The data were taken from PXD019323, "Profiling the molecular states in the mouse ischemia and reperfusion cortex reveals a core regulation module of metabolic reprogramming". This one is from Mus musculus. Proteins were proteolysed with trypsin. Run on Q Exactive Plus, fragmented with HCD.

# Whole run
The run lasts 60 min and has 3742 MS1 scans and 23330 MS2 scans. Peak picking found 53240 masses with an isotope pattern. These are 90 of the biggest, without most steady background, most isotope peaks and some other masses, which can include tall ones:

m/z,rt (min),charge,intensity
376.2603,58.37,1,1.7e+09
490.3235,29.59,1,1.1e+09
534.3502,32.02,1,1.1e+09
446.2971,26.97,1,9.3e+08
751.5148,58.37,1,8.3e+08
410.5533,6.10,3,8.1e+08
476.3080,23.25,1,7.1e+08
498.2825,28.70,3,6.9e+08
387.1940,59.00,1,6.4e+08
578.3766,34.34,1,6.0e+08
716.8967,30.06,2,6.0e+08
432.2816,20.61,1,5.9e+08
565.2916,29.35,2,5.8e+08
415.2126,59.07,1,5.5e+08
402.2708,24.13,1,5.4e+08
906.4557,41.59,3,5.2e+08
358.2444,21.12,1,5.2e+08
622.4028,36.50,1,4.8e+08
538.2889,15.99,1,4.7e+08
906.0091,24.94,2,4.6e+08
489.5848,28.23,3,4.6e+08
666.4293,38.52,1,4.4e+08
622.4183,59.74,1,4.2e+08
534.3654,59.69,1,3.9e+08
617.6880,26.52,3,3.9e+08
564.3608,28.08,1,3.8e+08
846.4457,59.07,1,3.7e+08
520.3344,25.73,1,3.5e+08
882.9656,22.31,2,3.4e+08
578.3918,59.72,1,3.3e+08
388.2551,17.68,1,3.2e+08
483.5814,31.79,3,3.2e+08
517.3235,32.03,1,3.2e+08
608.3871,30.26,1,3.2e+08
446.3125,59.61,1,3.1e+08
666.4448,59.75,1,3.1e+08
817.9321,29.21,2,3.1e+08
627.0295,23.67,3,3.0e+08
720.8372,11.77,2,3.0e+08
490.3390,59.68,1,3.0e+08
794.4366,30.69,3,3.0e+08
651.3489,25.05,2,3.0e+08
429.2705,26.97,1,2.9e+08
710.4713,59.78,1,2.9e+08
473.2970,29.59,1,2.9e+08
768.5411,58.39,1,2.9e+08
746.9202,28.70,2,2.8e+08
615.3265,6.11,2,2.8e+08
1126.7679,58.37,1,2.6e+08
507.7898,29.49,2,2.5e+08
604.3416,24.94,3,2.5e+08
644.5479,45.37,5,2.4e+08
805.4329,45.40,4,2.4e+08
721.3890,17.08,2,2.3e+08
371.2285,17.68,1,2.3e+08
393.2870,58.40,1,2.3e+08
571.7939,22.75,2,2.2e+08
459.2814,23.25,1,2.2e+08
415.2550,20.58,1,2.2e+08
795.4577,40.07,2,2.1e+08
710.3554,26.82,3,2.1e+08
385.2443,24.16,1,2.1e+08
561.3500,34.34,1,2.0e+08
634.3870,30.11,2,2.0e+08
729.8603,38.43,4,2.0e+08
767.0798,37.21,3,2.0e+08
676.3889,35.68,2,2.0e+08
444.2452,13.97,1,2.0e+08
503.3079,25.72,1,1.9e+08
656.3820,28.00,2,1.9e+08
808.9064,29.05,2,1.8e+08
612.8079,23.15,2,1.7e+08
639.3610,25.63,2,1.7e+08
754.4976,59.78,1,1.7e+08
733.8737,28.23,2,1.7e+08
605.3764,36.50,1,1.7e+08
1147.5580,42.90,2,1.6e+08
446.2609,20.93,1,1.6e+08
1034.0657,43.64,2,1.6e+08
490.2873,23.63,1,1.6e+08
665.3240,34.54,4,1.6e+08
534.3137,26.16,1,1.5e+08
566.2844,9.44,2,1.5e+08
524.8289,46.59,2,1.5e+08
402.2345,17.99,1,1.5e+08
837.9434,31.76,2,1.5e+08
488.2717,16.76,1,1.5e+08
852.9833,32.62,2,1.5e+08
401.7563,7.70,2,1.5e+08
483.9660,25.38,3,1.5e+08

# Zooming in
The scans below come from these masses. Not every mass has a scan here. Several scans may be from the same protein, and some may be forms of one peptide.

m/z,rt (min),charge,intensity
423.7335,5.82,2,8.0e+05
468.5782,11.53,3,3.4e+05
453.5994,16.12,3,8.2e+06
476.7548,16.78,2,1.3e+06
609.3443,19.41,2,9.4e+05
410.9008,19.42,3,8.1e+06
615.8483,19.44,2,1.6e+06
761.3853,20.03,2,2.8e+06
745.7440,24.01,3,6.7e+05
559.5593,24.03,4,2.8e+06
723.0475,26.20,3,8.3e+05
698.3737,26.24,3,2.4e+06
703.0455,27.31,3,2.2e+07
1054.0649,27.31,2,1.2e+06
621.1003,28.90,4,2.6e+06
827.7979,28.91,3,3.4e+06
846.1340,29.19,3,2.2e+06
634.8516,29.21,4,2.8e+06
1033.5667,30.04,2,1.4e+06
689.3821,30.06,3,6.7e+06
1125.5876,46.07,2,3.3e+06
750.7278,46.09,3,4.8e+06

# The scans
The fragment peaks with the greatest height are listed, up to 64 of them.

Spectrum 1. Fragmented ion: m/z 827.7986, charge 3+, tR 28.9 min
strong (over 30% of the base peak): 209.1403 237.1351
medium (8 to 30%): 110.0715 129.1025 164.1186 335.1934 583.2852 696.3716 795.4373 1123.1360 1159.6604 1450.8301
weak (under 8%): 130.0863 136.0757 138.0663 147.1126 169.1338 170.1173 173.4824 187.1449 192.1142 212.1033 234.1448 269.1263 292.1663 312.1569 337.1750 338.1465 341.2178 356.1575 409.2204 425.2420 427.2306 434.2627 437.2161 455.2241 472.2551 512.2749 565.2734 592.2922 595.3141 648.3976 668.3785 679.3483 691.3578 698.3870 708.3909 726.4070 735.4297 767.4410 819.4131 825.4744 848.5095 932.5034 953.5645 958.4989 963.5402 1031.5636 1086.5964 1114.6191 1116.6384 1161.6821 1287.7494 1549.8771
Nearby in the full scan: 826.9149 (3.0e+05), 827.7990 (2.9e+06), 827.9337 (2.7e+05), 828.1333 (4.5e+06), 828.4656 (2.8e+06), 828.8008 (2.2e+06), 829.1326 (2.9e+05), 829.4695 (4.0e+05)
Hits:
1. HVPGGGSVQIVYKPVDLSK[hydroxyisobutyryl]VTSK | 90%
Assigned peaks: 209.1403 -> a2; 237.1351 -> b2; 110.0715 -> immonium H; 1159.6604 -> y10; 129.1025 -> y1-H2O; 1123.1360 -> y21(2+); 335.1934 -> y3; 1450.8301 -> y12; 269.1263 -> int PGGG; 356.1575 -> int PGGGS; 848.5095 -> y7; 819.4131 -> b9; 434.2627 -> y4; 1287.7494 -> y11; 1549.8771 -> y13; 234.1448 -> y2; 455.2241 -> int PGGGSV; 726.4070 -> int PVDLSK[hydroxyisobutyryl]; 963.5402 -> y8; 312.1569 -> int PVD; 136.0757 -> immonium Y; 512.2749 -> int PVDLS; 932.5034 -> b10; 735.4297 -> y6; 425.2420 -> int PVDL; 292.1663 -> int YK; 147.1126 -> y1; 691.3578 -> b8; 592.2922 -> b7; 1031.5636 -> b11; 648.3976 -> y5; 130.0863 -> y1-NH3; 1114.6191 -> y21-NH3(2+); 341.2178 -> int VQI; 212.1033 -> int PGG; 337.1750 -> b8-H2O(2+)

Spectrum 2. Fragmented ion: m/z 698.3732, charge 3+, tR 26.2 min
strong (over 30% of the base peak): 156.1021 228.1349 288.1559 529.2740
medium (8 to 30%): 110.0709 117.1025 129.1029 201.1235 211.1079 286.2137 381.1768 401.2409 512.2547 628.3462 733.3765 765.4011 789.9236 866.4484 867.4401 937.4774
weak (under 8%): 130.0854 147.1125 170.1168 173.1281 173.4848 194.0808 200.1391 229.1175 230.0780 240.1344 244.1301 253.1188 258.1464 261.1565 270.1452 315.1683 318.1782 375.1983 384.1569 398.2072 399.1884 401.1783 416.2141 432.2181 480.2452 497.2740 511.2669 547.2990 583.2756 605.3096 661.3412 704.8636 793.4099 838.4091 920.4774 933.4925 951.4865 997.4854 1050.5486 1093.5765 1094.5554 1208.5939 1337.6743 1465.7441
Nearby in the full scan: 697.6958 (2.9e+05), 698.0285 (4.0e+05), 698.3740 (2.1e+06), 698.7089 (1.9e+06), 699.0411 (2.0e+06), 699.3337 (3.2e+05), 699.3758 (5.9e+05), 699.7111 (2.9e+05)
Hits:
1. VQSK[Lactyl]IGSLDNITHVPGGGNK | 90%
Assigned peaks: 529.2740 -> y6; 228.1349 -> b2; 288.1559 -> int SK[Lactyl]; 211.1079 -> b2-NH3; 866.4484 -> y9; 628.3462 -> y7; 733.3765 -> b13(2+); 129.1029 -> y1-H2O; 765.4011 -> y8; 512.2547 -> y6-NH3; 789.9236 -> y16(2+); 110.0709 -> immonium H; 401.2409 -> int SK[Lactyl]I; 201.1235 -> int SL; 1208.5939 -> y12; 432.2181 -> y5; 270.1452 -> int SK[Lactyl]-H2O; 1465.7441 -> b13; 147.1125 -> y1; 315.1683 -> b3; 200.1391 -> a2; 173.1281 -> int SL-CO; 933.4925 -> y18(2+); 1093.5765 -> y11; 661.3412 -> y13(2+); 375.1983 -> y4; 229.1175 -> int LD; 261.1565 -> y2; 704.8636 -> y14(2+); 398.2072 -> int QSK[Lactyl]-H2O; 130.0854 -> y1-NH3; 547.2990 -> y11(2+); 416.2141 -> int QSK[Lactyl]; 258.1464 -> b4(2+); 244.1301 -> y2-NH3; 318.1782 -> y3; 230.0780 -> int DN; 497.2740 -> b4-H2O

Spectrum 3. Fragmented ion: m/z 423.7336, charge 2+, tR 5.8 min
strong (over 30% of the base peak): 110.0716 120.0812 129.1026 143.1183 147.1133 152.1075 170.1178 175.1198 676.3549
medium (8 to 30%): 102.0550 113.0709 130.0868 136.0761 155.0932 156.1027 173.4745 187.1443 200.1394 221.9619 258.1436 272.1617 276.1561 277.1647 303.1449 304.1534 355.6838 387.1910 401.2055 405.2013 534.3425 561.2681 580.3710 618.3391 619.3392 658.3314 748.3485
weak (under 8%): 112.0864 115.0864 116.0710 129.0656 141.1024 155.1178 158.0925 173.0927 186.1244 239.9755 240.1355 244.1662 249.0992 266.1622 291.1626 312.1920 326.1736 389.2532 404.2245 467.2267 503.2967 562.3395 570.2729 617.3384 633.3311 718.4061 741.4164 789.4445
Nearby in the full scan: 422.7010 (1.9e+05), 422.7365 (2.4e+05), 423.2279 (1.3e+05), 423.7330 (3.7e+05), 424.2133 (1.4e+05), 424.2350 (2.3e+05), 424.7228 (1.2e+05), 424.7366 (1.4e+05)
Hits:
1. AGVK[hydroxyisobutyryl]EEK | 40%
Assigned peaks: 129.1026 -> y1-H2O; 147.1133 -> y1; 130.0868 -> y1-NH3; 258.1436 -> y2-H2O; 387.1910 -> y3-H2O; 276.1561 -> y2; 619.3392 -> y4; 200.1394 -> a3; 405.2013 -> y3; 102.0550 -> immonium E; 718.4061 -> y5; 129.0656 -> b2

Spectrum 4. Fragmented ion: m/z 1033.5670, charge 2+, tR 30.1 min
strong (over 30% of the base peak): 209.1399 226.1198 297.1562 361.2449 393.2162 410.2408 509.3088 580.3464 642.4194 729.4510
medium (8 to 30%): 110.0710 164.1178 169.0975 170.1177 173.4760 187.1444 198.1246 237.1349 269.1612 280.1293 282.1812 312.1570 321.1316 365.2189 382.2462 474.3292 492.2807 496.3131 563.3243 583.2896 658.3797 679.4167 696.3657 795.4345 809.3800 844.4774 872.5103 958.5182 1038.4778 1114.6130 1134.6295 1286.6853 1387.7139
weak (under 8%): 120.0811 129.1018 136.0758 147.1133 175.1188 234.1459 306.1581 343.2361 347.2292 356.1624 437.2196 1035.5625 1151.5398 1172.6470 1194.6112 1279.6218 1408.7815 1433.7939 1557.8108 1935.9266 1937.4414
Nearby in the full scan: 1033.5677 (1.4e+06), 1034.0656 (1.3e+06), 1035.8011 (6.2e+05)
Hits:
1. HVPGGGSVQIVYK[hydroxyisobutyryl]PVDLSK | 40%
Assigned peaks: 209.1399 -> a2; 237.1349 -> b2; 658.3797 -> y6; 110.0710 -> immonium H; 1134.6295 -> y9; 696.3657 -> b13-NH3(2+); 872.5103 -> y7; 1194.6112 -> b12; 136.0758 -> immonium Y; 234.1459 -> y2; 147.1133 -> y1; 1035.5625 -> y8; 129.1018 -> y1-H2O; 1408.7815 -> b13; 347.2292 -> y3

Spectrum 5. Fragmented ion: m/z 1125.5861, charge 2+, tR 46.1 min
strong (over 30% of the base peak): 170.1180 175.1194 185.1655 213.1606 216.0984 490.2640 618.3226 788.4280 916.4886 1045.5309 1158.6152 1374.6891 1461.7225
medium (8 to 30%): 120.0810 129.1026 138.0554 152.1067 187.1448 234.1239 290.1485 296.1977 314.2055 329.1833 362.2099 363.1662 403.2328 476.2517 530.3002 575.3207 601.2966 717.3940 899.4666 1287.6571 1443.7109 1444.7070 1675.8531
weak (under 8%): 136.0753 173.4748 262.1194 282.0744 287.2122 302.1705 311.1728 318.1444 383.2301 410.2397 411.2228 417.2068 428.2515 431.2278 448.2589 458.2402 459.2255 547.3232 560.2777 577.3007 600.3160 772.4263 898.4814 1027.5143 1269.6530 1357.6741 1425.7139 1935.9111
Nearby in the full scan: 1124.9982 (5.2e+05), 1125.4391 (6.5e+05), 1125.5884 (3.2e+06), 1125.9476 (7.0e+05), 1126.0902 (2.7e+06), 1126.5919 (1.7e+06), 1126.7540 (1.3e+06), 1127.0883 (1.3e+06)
Hits:
1. VLTNFK[hydroxyisobutyryl]SSEIEQAVQSLDR | 90%
Assigned peaks: 1461.7225 -> y13; 1045.5309 -> y9; 175.1194 -> y1; 1374.6891 -> y12; 1158.6152 -> y10; 916.4886 -> y8; 490.2640 -> y4; 618.3226 -> y5; 216.0984 -> int TN; 788.4280 -> y7; 185.1655 -> a2; 213.1606 -> b2; 363.1662 -> int TNF; 717.3940 -> y6; 476.2517 -> int NFK[hydroxyisobutyryl]; 1287.6571 -> y11; 120.0810 -> immonium F; 575.3207 -> b5; 362.2099 -> int FK[hydroxyisobutyryl]; 1675.8531 -> y14; 296.1977 -> b3-H2O; 601.2966 -> y5-NH3; 1444.7070 -> y13-H2O+i; 314.2055 -> b3; 290.1485 -> y2; 329.1833 -> int LTN; 899.4666 -> y8-NH3; 403.2328 -> y3; 1443.7109 -> y13-H2O; 234.1239 -> int NF-CO; 547.3232 -> a5; 262.1194 -> int NF; 411.2228 -> b4-NH3; 1027.5143 -> y9-H2O; 410.2397 -> b4-H2O; 577.3007 -> int TNFK[hydroxyisobutyryl]; 1269.6530 -> y11-H2O; 311.1728 -> int LTN-H2O; 898.4814 -> y8-H2O; 772.4263 -> b6-NH3; 302.1705 -> int K[hydroxyisobutyryl]S; 600.3160 -> y5-H2O; 428.2515 -> b4; 1357.6741 -> y12-NH3

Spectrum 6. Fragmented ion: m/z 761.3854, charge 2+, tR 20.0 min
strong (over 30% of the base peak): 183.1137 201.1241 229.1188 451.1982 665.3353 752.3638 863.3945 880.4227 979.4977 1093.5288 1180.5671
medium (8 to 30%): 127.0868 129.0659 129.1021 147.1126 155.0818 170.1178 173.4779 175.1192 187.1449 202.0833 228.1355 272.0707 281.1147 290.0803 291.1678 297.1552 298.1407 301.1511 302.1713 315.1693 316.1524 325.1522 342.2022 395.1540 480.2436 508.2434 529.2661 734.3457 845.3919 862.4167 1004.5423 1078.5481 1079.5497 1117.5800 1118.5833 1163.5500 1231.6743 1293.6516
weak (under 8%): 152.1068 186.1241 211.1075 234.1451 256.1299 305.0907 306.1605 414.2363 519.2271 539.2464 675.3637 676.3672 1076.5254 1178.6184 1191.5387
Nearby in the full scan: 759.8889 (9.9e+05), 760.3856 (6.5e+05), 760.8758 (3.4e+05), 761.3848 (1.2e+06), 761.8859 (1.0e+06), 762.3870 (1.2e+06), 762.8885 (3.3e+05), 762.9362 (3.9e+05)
Hits:
1. LDLSNVQSK[hydroxyisobutyryl]C[Carbamidomethyl]GSK | 90%
Assigned peaks: 752.3638 -> y6; 880.4227 -> y7; 451.1982 -> y4; 229.1188 -> b2; 863.3945 -> y7-NH3; 1180.5671 -> y10; 201.1241 -> a2; 979.4977 -> y8; 1093.5288 -> y9; 665.3353 -> y5; 291.1678 -> y3; 202.0833 -> int SN; 862.4167 -> y7-H2O; 342.2022 -> b3; 316.1524 -> int DLS; 1293.6516 -> y11; 147.1126 -> y1; 301.1511 -> int SNV; 734.3457 -> y6-H2O; 315.1693 -> int LSN; 228.1355 -> int VQ; 1163.5500 -> y10-NH3; 298.1407 -> int DLS-H2O; 297.1552 -> int LSN-H2O; 129.1021 -> y1-H2O; 302.1713 -> int SK[hydroxyisobutyryl]; 519.2271 -> int SK[hydroxyisobutyryl]C[Carbamidomethyl]G; 234.1451 -> y2; 305.0907 -> int C[Carbamidomethyl]GS; 414.2363 -> int LSNV; 211.1075 -> b2-H2O

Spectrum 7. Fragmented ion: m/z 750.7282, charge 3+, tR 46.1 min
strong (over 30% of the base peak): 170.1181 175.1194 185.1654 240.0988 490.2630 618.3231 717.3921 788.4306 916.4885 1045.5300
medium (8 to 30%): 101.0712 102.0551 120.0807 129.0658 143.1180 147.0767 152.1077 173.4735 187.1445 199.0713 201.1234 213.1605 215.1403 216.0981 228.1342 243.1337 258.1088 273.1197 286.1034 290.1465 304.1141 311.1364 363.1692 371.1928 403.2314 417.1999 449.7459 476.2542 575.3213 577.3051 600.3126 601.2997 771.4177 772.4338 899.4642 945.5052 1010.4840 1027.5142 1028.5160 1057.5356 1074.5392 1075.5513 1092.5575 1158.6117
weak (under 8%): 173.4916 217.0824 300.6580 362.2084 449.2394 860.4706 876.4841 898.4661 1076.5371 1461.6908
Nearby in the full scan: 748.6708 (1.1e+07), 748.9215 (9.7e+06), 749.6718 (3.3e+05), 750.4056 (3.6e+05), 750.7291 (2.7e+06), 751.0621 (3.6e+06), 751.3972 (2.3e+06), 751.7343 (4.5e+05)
The same neutral mass as scan 5, in a different charge state and at about the same time. Recurring here: scan 5's y3, y4, y5, y6, y7, y8, y9 and y10.
Hits:
1. VLTNFK[hydroxyisobutyryl]SSEIEQAVQSLDR | 90%
Assigned peaks: 717.3921 -> y6; 788.4306 -> y7; 618.3231 -> y5; 175.1194 -> y1; 916.4885 -> y8; 490.2630 -> y4; 1045.5300 -> y9; 185.1654 -> a2; 240.0988 -> int EQ-H2O; 601.2997 -> y5-NH3; 102.0551 -> immonium E; 213.1605 -> b2; 899.4642 -> y8-NH3; 187.1445 -> int LT-CO; 101.0712 -> immonium Q; 476.2542 -> int NFK[hydroxyisobutyryl]; 449.7459 -> y8-H2O(2+); 575.3213 -> b5; 290.1465 -> y2; 120.0807 -> immonium F; 600.3126 -> y5-H2O; 403.2314 -> y3; 216.0981 -> int TN; 243.1337 -> int EI; 363.1692 -> int TNF; 215.1403 -> int LT; 199.0713 -> int SE-H2O; 772.4338 -> b6-NH3; 286.1034 -> int SSE-H2O; 258.1088 -> int EQ; 1075.5513 -> b9-H2O+i; 1092.5575 -> b9; 1158.6117 -> y10; 1027.5142 -> y9-H2O; 304.1141 -> int SSE; 228.1342 -> int VQ; 371.1928 -> int IEQ; 1074.5392 -> b9-H2O; 273.1197 -> y2-NH3; 945.5052 -> b8-H2O; 417.1999 -> int SSEI; 201.1234 -> int SL; 362.2084 -> int FK[hydroxyisobutyryl]; 876.4841 -> b7; 300.6580 -> y5-H2O(2+); 217.0824 -> int SE; 449.2394 -> int FK[hydroxyisobutyryl]S

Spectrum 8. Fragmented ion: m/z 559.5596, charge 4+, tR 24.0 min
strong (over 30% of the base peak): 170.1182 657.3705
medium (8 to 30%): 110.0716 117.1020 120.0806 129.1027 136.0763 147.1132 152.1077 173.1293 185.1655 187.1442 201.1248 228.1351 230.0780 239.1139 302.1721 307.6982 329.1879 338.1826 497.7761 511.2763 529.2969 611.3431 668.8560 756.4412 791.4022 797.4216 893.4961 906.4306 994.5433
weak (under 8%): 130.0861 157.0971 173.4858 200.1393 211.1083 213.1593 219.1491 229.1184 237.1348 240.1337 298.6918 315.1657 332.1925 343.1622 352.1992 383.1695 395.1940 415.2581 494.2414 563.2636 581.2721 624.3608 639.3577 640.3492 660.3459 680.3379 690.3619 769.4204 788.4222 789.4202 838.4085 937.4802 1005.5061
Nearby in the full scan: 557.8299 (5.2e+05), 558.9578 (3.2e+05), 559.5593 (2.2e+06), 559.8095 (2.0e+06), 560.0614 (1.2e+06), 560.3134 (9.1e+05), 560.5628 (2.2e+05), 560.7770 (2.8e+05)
Against scan 2, this peptide measures about 142.11 Da heavier. Recurring here: that scan's b2, b3 and y1.
Hits:
1. VQSK[hydroxyisobutyryl]IGSLDNITHVPGGGNKK | 90%
Assigned peaks: 657.3705 -> y7; 228.1351 -> b2; 756.4412 -> y8; 668.8560 -> y13(2+); 129.1027 -> y1-H2O; 110.0716 -> immonium H; 994.5433 -> y10; 302.1721 -> int SK[hydroxyisobutyryl]; 893.4961 -> y9; 529.2969 -> b4; 797.4216 -> y16(2+); 329.1879 -> y7(2+); 201.1248 -> int SL; 147.1132 -> y1; 611.3431 -> y12(2+); 230.0780 -> int DN; 173.1293 -> int SL-CO; 338.1826 -> int THV; 239.1139 -> int TH; 497.7761 -> y10(2+); 640.3492 -> y7-NH3; 415.2581 -> int SK[hydroxyisobutyryl]I; 660.3459 -> y13-NH3(2+); 211.1083 -> b2-NH3; 229.1184 -> int LD; 130.0861 -> y1-NH3; 343.1622 -> int LDN; 788.4222 -> y16-H2O(2+); 200.1393 -> a2; 352.1992 -> int ITH; 237.1348 -> int HV; 383.1695 -> int PGGGN; 315.1657 -> b3

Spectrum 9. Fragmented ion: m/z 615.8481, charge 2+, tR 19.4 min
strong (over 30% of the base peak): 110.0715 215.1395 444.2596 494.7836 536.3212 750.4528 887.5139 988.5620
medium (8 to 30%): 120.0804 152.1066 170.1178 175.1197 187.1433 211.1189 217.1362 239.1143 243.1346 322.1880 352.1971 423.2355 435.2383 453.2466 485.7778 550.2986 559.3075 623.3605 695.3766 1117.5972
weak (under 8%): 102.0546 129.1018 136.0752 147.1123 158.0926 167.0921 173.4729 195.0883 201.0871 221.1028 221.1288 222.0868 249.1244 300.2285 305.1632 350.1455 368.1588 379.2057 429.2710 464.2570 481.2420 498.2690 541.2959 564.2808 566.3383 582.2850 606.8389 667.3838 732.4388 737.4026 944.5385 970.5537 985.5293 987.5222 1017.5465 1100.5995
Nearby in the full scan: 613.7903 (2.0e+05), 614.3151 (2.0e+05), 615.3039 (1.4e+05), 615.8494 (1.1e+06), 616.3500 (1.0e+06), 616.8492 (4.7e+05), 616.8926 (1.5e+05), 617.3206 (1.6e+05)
Hits:
1. IETHK[hydroxyisobutyryl]LTFR | 90%
Assigned peaks: 750.4528 -> y5; 444.2596 -> y6(2+); 988.5620 -> y7; 536.3212 -> y4; 887.5139 -> y6; 494.7836 -> y7(2+); 110.0715 -> immonium H; 215.1395 -> a2; 175.1197 -> y1; 243.1346 -> b2; 239.1143 -> int TH; 423.2355 -> y3; 1117.5972 -> y8; 453.2466 -> a4; 550.2986 -> y8-H2O(2+); 559.3075 -> y8(2+); 695.3766 -> b5; 120.0804 -> immonium F; 211.1189 -> int TH-CO; 322.1880 -> y2; 485.7778 -> y7-H2O(2+); 352.1971 -> int HK[hydroxyisobutyryl]; 606.8389 -> precursor-H2O(2+); 667.3838 -> a5; 221.1288 -> int TF-CO; 102.0546 -> immonium E; 221.1028 -> int TH-H2O; 158.0926 -> y1-NH3; 249.1244 -> int TF; 350.1455 -> int ETH-H2O; 305.1632 -> y2-NH3; 481.2420 -> b4; 732.4388 -> y5-H2O; 970.5537 -> y7-H2O; 368.1588 -> int ETH; 429.2710 -> int K[hydroxyisobutyryl]LT

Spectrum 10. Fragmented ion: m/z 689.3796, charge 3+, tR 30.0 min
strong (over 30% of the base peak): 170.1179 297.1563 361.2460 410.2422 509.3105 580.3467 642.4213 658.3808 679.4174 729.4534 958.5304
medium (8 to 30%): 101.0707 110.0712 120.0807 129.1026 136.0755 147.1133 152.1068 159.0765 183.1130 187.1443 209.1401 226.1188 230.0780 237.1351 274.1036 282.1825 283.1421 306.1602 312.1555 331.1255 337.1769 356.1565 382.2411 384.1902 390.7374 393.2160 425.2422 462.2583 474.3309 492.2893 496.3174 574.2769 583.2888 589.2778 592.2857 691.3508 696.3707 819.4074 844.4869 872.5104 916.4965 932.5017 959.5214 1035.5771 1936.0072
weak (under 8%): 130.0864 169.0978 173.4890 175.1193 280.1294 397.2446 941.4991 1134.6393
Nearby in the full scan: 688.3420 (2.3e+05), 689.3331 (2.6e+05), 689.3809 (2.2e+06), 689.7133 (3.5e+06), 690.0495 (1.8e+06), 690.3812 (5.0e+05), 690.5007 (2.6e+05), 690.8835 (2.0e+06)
Against scan 1, the neutral mass is about 415.26 Da lighter. The peaks in common include that scan's b2, b7, b8, b9, b10 and y1. Moved by the same mass: that scan's y11 to 872.5104 (y7 here), y12 to 1035.5771 (y8 here), y13 to 1134.6393 (y9 here).
Hits:
1. HVPGGGSVQIVYK[hydroxyisobutyryl]PVDLSK | 90%
Assigned peaks: 658.3808 -> y6; 819.4074 -> b9; 592.2857 -> b7; 312.1555 -> int PVD; 237.1351 -> b2; 129.1026 -> y1-H2O; 136.0755 -> immonium Y; 147.1133 -> y1; 1035.5771 -> y8; 209.1401 -> a2; 872.5104 -> y7; 110.0712 -> immonium H; 691.3508 -> b8; 574.2769 -> b7-H2O; 932.5017 -> b10; 696.3707 -> b13-NH3(2+); 425.2422 -> int PVDL; 337.1769 -> b8-H2O(2+); 462.2583 -> y4; 101.0707 -> immonium Q; 356.1565 -> int PGGGS; 130.0864 -> y1-NH3; 1134.6393 -> y9

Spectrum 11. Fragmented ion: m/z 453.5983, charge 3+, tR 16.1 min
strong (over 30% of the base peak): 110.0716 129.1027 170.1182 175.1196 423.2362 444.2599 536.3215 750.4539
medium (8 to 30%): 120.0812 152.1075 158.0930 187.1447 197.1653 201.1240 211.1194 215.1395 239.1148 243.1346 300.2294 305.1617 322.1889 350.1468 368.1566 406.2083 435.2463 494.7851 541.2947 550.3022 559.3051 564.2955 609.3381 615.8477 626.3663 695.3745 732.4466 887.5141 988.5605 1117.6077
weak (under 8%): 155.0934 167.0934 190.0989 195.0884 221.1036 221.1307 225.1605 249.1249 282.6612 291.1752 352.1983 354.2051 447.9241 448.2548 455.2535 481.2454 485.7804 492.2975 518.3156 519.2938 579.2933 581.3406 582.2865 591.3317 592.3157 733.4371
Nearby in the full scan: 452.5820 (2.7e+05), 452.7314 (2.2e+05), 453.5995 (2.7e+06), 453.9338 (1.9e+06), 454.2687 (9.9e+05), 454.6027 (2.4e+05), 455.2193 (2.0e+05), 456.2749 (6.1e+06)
Relative to scan 9, the neutral mass is about 128.09 Da heavier. Shared peaks include scan 9's y4, y5, y6, y6(2+), y7, y7(2+), y8 and y8(2+). Moved by the same mass: scan 9's b4 to 609.3381 (b5 here).
Hits:
1. KIETHK[hydroxyisobutyryl]LTFR | 90%
Assigned peaks: 536.3215 -> y4; 750.4539 -> y5; 110.0716 -> immonium H; 423.2362 -> y3; 444.2599 -> y6(2+); 175.1196 -> y1; 887.5141 -> y6; 988.5605 -> y7; 494.7851 -> y7(2+); 215.1395 -> int LT; 550.3022 -> y8-H2O(2+); 239.1148 -> int TH; 609.3381 -> b5; 120.0812 -> immonium F; 243.1346 -> int IE; 305.1617 -> y2-NH3; 187.1447 -> int LT-CO; 615.8477 -> y9(2+); 322.1889 -> y2; 350.1468 -> int ETH-H2O; 368.1566 -> int ETH; 158.0930 -> y1-NH3; 1117.6077 -> y8; 211.1194 -> int TH-CO; 732.4466 -> y5-H2O; 559.3051 -> y8(2+); 406.2083 -> y3-NH3; 221.1307 -> int TF-CO; 352.1983 -> int HK[hydroxyisobutyryl]; 592.3157 -> b5-NH3; 448.2548 -> precursor-NH3(3+)+i; 518.3156 -> y4-H2O; 455.2535 -> b4-NH3; 591.3317 -> b5-H2O; 582.2865 -> int ETHK[hydroxyisobutyryl]; 485.7804 -> y7-H2O(2+); 354.2051 -> b3-NH3; 447.9241 -> precursor-NH3(3+); 249.1249 -> int TF; 581.3406 -> a5; 225.1605 -> b2-NH3; 221.1036 -> int TH-H2O; 481.2454 -> int IETH

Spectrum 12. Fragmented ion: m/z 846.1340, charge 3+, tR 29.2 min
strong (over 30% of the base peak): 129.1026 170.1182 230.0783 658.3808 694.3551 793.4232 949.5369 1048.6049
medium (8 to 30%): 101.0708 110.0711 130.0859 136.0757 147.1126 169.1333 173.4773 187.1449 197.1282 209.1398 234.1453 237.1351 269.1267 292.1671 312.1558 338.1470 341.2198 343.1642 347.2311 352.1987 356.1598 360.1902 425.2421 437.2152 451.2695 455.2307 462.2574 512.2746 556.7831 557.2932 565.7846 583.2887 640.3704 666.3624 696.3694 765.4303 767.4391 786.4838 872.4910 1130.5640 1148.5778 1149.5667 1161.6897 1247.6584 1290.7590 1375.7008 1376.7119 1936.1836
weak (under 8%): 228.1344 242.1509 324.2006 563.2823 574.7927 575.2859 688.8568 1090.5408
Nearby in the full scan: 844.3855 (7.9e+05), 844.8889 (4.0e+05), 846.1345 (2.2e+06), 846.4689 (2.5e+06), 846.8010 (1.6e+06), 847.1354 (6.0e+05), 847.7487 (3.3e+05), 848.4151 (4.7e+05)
Compared with scan 10, this peptide measures about 470.26 Da heavier. Recurring here: scan 10's y1, y4 and y6.
Hits:
1. DNIK[hydroxyisobutyryl]HVPGGGSVQIVYKPVDLSK | 90%
Assigned peaks: 658.3808 -> y6; 793.4232 -> b6; 694.3551 -> b5; 129.1026 -> y1-H2O; 230.0783 -> b2; 949.5369 -> y8; 1048.6049 -> y9; 872.4910 -> y17(2+); 312.1558 -> int PVD; 234.1453 -> y2; 786.4838 -> y7; 209.1398 -> int HV-CO; 557.2932 -> b4; 237.1351 -> int HV; 147.1126 -> y1; 1161.6897 -> y10; 462.2574 -> y4; 101.0708 -> immonium Q; 1130.5640 -> b11-H2O; 1148.5778 -> b11; 352.1987 -> int K[hydroxyisobutyryl]H; 292.1671 -> int YK; 110.0711 -> immonium H; 765.4303 -> a6; 347.2311 -> y3; 343.1642 -> b3; 666.3624 -> a5; 565.7846 -> b11-H2O(2+); 356.1598 -> int PGGGS; 451.2695 -> int K[hydroxyisobutyryl]HV; 1247.6584 -> b12; 130.0859 -> y1-NH3; 640.3704 -> y6-H2O; 512.2746 -> int PVDLS; 197.1282 -> int VP; 425.2421 -> int PVDL; 269.1267 -> int PGGG; 136.0757 -> immonium Y; 1376.7119 -> b13+i; 455.2307 -> int PGGGSV; 341.2198 -> int VQI; 169.1333 -> int VP-CO; 1375.7008 -> b13; 242.1509 -> int QI; 228.1344 -> int NI; 574.7927 -> b11(2+)

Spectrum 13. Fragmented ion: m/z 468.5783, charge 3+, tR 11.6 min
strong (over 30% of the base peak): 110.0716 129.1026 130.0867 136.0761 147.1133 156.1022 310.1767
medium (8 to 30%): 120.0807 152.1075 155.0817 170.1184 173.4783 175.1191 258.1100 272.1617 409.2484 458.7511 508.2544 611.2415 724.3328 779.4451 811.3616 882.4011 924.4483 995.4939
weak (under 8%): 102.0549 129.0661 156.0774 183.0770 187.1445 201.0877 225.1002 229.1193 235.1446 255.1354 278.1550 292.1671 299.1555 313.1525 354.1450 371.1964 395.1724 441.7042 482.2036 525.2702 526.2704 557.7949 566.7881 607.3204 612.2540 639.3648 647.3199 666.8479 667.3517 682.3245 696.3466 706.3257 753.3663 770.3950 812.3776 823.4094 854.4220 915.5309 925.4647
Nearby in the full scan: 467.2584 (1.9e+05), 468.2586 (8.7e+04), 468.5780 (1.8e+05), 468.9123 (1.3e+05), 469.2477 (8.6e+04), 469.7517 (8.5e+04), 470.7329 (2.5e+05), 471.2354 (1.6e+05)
Hits:
1. AK[Lactyl]TDHGAEIVYK | 90%
Assigned peaks: 136.0761 -> immonium Y; 147.1133 -> y1; 129.1026 -> y1-H2O; 310.1767 -> y2; 130.0867 -> y1-NH3; 110.0716 -> immonium H; 882.4011 -> b8; 458.7511 -> y8(2+); 779.4451 -> y7; 272.1617 -> b2; 995.4939 -> b9; 409.2484 -> y3; 258.1100 -> int GAE; 441.7042 -> b8(2+); 371.1964 -> int GAEI; 753.3663 -> b7; 354.1450 -> int TDH; 102.0549 -> immonium E; 255.1354 -> b2-NH3; 682.3245 -> b6; 395.1724 -> int HGAE; 667.3517 -> y11(2+)+i; 292.1671 -> y2-H2O; 129.0661 -> int GA; 183.0770 -> int AE-H2O; 566.7881 -> y10(2+); 666.8479 -> y11(2+); 201.0877 -> int AE; 313.1525 -> b5(2+)

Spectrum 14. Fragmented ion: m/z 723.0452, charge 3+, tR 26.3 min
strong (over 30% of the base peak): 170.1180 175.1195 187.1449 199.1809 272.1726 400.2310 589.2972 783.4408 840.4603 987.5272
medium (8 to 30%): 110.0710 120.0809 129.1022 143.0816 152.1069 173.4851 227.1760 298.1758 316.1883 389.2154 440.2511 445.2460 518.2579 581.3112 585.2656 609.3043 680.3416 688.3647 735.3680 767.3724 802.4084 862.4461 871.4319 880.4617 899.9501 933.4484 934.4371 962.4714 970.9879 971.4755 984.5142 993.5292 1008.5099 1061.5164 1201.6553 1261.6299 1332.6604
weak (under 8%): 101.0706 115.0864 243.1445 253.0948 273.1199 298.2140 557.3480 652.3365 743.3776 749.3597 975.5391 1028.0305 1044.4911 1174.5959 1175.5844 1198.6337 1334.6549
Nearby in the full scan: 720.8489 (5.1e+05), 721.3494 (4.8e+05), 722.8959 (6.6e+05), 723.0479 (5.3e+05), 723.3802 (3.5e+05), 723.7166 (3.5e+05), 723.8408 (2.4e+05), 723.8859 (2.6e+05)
Hits:
1. IIAAK[hydroxyisobutyryl]DHASIQMNVAEVDR | 90%
Assigned peaks: 199.1809 -> a2; 175.1195 -> y1; 589.2972 -> y5; 227.1760 -> b2; 1261.6299 -> y11; 933.4484 -> y8; 802.4084 -> y7; 1061.5164 -> y9; 970.9879 -> y17(2+); 518.2579 -> y4; 110.0710 -> immonium H; 1332.6604 -> y12; 688.3647 -> y6; 735.3680 -> y13(2+); 389.2154 -> y3; 899.9501 -> y15(2+); 993.5292 -> b9; 445.2460 -> b8-NH3(2+); 962.4714 -> y17-NH3(2+); 101.0706 -> immonium Q; 1174.5959 -> y10; 273.1199 -> y2-NH3; 1044.4911 -> y9-NH3; 298.2140 -> b3; 975.5391 -> b9-H2O

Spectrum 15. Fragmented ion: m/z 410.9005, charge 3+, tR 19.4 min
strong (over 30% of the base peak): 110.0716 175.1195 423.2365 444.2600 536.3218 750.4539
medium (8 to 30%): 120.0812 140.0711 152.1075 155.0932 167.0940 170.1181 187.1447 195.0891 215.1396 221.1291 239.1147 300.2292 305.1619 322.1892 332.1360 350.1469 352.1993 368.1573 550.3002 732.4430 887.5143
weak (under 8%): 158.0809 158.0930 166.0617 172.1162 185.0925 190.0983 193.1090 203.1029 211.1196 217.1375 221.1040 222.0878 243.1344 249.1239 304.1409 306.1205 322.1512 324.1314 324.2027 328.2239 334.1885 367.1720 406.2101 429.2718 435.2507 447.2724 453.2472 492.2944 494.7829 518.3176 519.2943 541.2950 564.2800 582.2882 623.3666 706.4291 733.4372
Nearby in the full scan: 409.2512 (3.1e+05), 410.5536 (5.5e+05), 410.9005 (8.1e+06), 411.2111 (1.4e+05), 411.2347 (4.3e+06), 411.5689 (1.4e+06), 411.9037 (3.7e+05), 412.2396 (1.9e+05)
The same neutral mass as scan 9, in a different charge state and at about the same time. Shared peaks include that scan's y1, y2, y3, y4, y5, y6, y6(2+) and y7(2+).
Hits:
1. IETHK[hydroxyisobutyryl]LTFR | 90%
Assigned peaks: 750.4539 -> y5; 110.0716 -> immonium H; 536.3218 -> y4; 444.2600 -> y6(2+); 175.1195 -> y1; 423.2365 -> y3; 239.1147 -> int TH; 350.1469 -> int ETH-H2O; 887.5143 -> y6; 215.1396 -> a2; 120.0812 -> immonium F; 221.1291 -> int TF-CO; 732.4430 -> y5-H2O; 305.1619 -> y2-NH3; 322.1892 -> y2; 352.1993 -> int HK[hydroxyisobutyryl]; 368.1573 -> int ETH; 300.2292 -> int K[hydroxyisobutyryl]L-CO; 550.3002 -> y8-H2O(2+); 158.0930 -> y1-NH3; 406.2101 -> y3-NH3; 435.2507 -> y6-H2O(2+); 453.2472 -> int THK[hydroxyisobutyryl]; 249.1239 -> int TF; 429.2718 -> int K[hydroxyisobutyryl]LT; 211.1196 -> int TH-CO; 519.2943 -> y4-NH3; 221.1040 -> int TH-H2O; 494.7829 -> y7(2+); 328.2239 -> int K[hydroxyisobutyryl]L; 582.2882 -> int ETHK[hydroxyisobutyryl]; 243.1344 -> b2; 324.2027 -> int HK[hydroxyisobutyryl]-CO

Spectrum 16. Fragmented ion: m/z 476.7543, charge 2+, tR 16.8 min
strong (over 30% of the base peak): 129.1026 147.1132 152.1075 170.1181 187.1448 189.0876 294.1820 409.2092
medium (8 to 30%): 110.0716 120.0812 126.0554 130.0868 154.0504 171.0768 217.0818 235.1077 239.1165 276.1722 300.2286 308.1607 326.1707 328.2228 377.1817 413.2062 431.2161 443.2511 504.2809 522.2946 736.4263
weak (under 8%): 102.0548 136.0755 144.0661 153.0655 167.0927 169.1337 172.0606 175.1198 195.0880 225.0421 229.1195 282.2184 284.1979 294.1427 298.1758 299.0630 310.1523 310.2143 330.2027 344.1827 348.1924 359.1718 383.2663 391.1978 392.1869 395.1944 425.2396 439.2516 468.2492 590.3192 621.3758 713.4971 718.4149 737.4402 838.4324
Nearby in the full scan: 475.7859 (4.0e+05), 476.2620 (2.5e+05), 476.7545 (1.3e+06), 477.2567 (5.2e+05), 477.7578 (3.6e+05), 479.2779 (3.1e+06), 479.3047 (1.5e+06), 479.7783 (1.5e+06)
Hits:
1. SEK[hydroxyisobutyryl]LDFK | 90%
Assigned peaks: 294.1820 -> y2; 189.0876 -> a2; 409.2092 -> y3; 147.1132 -> y1; 129.1026 -> y1-H2O; 522.2946 -> y4; 130.0868 -> y1-NH3; 431.2161 -> b3; 120.0812 -> immonium F; 736.4263 -> y5; 443.2511 -> int K[hydroxyisobutyryl]LD; 217.0818 -> b2; 300.2286 -> int K[hydroxyisobutyryl]L-CO; 326.1707 -> int EK[hydroxyisobutyryl]-H2O; 413.2062 -> b3-H2O; 276.1722 -> y2-H2O; 504.2809 -> y4-H2O; 328.2228 -> int K[hydroxyisobutyryl]L; 718.4149 -> y5-H2O; 391.1978 -> y3-H2O; 344.1827 -> int EK[hydroxyisobutyryl]; 102.0548 -> immonium E; 229.1195 -> int LD; 590.3192 -> int K[hydroxyisobutyryl]LDF; 392.1869 -> y3-NH3

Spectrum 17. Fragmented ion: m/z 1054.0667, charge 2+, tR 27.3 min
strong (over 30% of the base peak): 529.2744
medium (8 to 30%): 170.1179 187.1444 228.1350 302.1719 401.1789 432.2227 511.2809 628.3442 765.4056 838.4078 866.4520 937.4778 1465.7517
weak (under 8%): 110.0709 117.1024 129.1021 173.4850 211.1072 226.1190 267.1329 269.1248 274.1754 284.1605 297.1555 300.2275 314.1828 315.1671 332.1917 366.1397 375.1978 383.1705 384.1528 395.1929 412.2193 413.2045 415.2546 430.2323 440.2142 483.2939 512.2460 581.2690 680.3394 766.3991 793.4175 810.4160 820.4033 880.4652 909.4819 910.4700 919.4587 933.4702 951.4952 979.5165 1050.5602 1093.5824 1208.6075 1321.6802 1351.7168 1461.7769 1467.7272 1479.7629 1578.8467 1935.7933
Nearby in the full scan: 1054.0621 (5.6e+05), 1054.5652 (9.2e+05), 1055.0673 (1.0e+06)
Compared with scan 8, this peptide measures about 128.09 Da lighter. Shared peaks include that scan's b2 and b3. Shifted by that mass: scan 8's y7 to 529.2744 (y6 here), y8 to 628.3442 (y7 here), y9 to 765.4056 (y8 here), y10 to 866.4520 (y9 here).
Hits:
1. VQSK[hydroxyisobutyryl]IGSLDNITHVPGGGNK | 90%
Assigned peaks: 529.2744 -> y6; 228.1350 -> b2; 302.1719 -> int SK[hydroxyisobutyryl]; 628.3442 -> y7; 511.2809 -> b4-H2O; 1465.7517 -> y15; 765.4056 -> y8; 866.4520 -> y9; 432.2227 -> y5; 315.1671 -> b3; 1093.5824 -> y11; 512.2460 -> y6-NH3; 415.2546 -> int SK[hydroxyisobutyryl]I; 211.1072 -> b2-NH3; 129.1021 -> y1-H2O; 1578.8467 -> b14; 297.1555 -> b3-H2O; 383.1705 -> int PGGGN; 430.2323 -> int QSK[hydroxyisobutyryl]; 284.1605 -> int SK[hydroxyisobutyryl]-H2O; 1208.6075 -> y12; 110.0709 -> immonium H; 1479.7629 -> b13; 274.1754 -> int SK[hydroxyisobutyryl]-CO; 375.1978 -> y4; 979.5165 -> y10; 1461.7769 -> b13-H2O; 1321.6802 -> y13; 412.2193 -> int QSK[hydroxyisobutyryl]-H2O; 269.1248 -> int PGGG

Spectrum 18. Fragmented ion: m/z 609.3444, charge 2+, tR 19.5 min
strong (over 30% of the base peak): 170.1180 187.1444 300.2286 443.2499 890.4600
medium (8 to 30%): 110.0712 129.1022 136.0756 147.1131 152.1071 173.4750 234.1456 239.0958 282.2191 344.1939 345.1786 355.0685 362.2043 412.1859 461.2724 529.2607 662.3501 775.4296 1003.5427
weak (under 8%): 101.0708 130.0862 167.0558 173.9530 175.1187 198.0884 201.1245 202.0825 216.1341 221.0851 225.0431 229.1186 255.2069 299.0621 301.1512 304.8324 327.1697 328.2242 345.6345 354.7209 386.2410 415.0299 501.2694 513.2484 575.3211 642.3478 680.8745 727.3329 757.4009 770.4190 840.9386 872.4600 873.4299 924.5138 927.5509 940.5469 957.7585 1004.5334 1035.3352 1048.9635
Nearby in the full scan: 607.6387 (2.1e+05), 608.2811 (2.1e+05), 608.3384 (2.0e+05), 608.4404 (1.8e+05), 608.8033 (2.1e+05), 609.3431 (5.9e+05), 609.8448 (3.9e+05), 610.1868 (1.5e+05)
Hits:
1. K[hydroxyisobutyryl]LDLSNVQSK | 90%
Assigned peaks: 300.2286 -> a2; 890.4600 -> y8; 187.1444 -> a1; 443.2499 -> b3; 1003.5427 -> y9; 662.3501 -> y6; 362.2043 -> y3; 344.1939 -> y3-H2O; 234.1456 -> y2; 775.4296 -> y7; 129.1022 -> y1-H2O; 345.1786 -> y3-NH3; 147.1131 -> y1; 461.2724 -> y4; 130.0862 -> y1-NH3; 328.2242 -> b2; 202.0825 -> int SN; 575.3211 -> y5; 229.1186 -> int LD; 873.4299 -> y8-NH3; 301.1512 -> int SNV; 201.1245 -> int LS; 216.1341 -> y2-H2O; 101.0708 -> immonium Q

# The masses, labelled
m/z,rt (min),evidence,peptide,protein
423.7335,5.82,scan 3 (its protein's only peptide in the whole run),AGVK[hydroxyisobutyryl]EEK (only a guess),"Zc3h11a, if the peptide is right (rests on one peptide)"
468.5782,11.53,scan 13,AK[Lactyl]TDHGAEIVYK,Mapt
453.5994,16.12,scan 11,KIETHK[hydroxyisobutyryl]LTFR,Mapt
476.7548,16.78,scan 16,SEK[hydroxyisobutyryl]LDFK,Mapt
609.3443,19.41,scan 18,K[hydroxyisobutyryl]LDLSNVQSK,Mapt
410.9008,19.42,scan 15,IETHK[hydroxyisobutyryl]LTFR,Mapt
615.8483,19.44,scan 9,IETHK[hydroxyisobutyryl]LTFR,Mapt
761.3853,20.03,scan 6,LDLSNVQSK[hydroxyisobutyryl]C[Carbamidomethyl]GSK,Mapt
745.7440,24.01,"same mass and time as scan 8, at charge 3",VQSK[hydroxyisobutyryl]IGSLDNITHVPGGGNKK,Mapt
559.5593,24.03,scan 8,VQSK[hydroxyisobutyryl]IGSLDNITHVPGGGNKK,Mapt
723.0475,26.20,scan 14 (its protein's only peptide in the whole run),IIAAK[hydroxyisobutyryl]DHASIQMNVAEVDR,Rps21 (rests on one peptide)
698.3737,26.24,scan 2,VQSK[Lactyl]IGSLDNITHVPGGGNK,Mapt
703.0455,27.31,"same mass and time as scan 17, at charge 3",VQSK[hydroxyisobutyryl]IGSLDNITHVPGGGNK,Mapt
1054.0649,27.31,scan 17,VQSK[hydroxyisobutyryl]IGSLDNITHVPGGGNK,Mapt
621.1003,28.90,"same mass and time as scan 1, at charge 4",HVPGGGSVQIVYKPVDLSK[hydroxyisobutyryl]VTSK,Mapt
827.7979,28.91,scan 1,HVPGGGSVQIVYKPVDLSK[hydroxyisobutyryl]VTSK,Mapt
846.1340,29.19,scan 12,DNIK[hydroxyisobutyryl]HVPGGGSVQIVYKPVDLSK,Mapt
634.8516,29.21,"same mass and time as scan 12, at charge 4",DNIK[hydroxyisobutyryl]HVPGGGSVQIVYKPVDLSK,Mapt
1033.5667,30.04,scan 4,HVPGGGSVQIVYK[hydroxyisobutyryl]PVDLSK (only a guess),"Mapt, if the peptide is right"
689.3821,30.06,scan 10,HVPGGGSVQIVYK[hydroxyisobutyryl]PVDLSK,Mapt
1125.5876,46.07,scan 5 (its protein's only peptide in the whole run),VLTNFK[hydroxyisobutyryl]SSEIEQAVQSLDR,Arpc5l (rests on one peptide)
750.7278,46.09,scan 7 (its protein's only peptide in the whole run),VLTNFK[hydroxyisobutyryl]SSEIEQAVQSLDR,Arpc5l (rests on one peptide)

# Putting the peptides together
- Scans 1, 2, 6, 8, 9, 10, 11, 12, 13, 15, 16, 17 and 18: 11 peptides of Microtubule-associated protein tau (Mapt, P10637). These scans cover residues 573-613, 633-639, 642-671 and 676-687 of its 733 residues. Scan 4 may belong here too.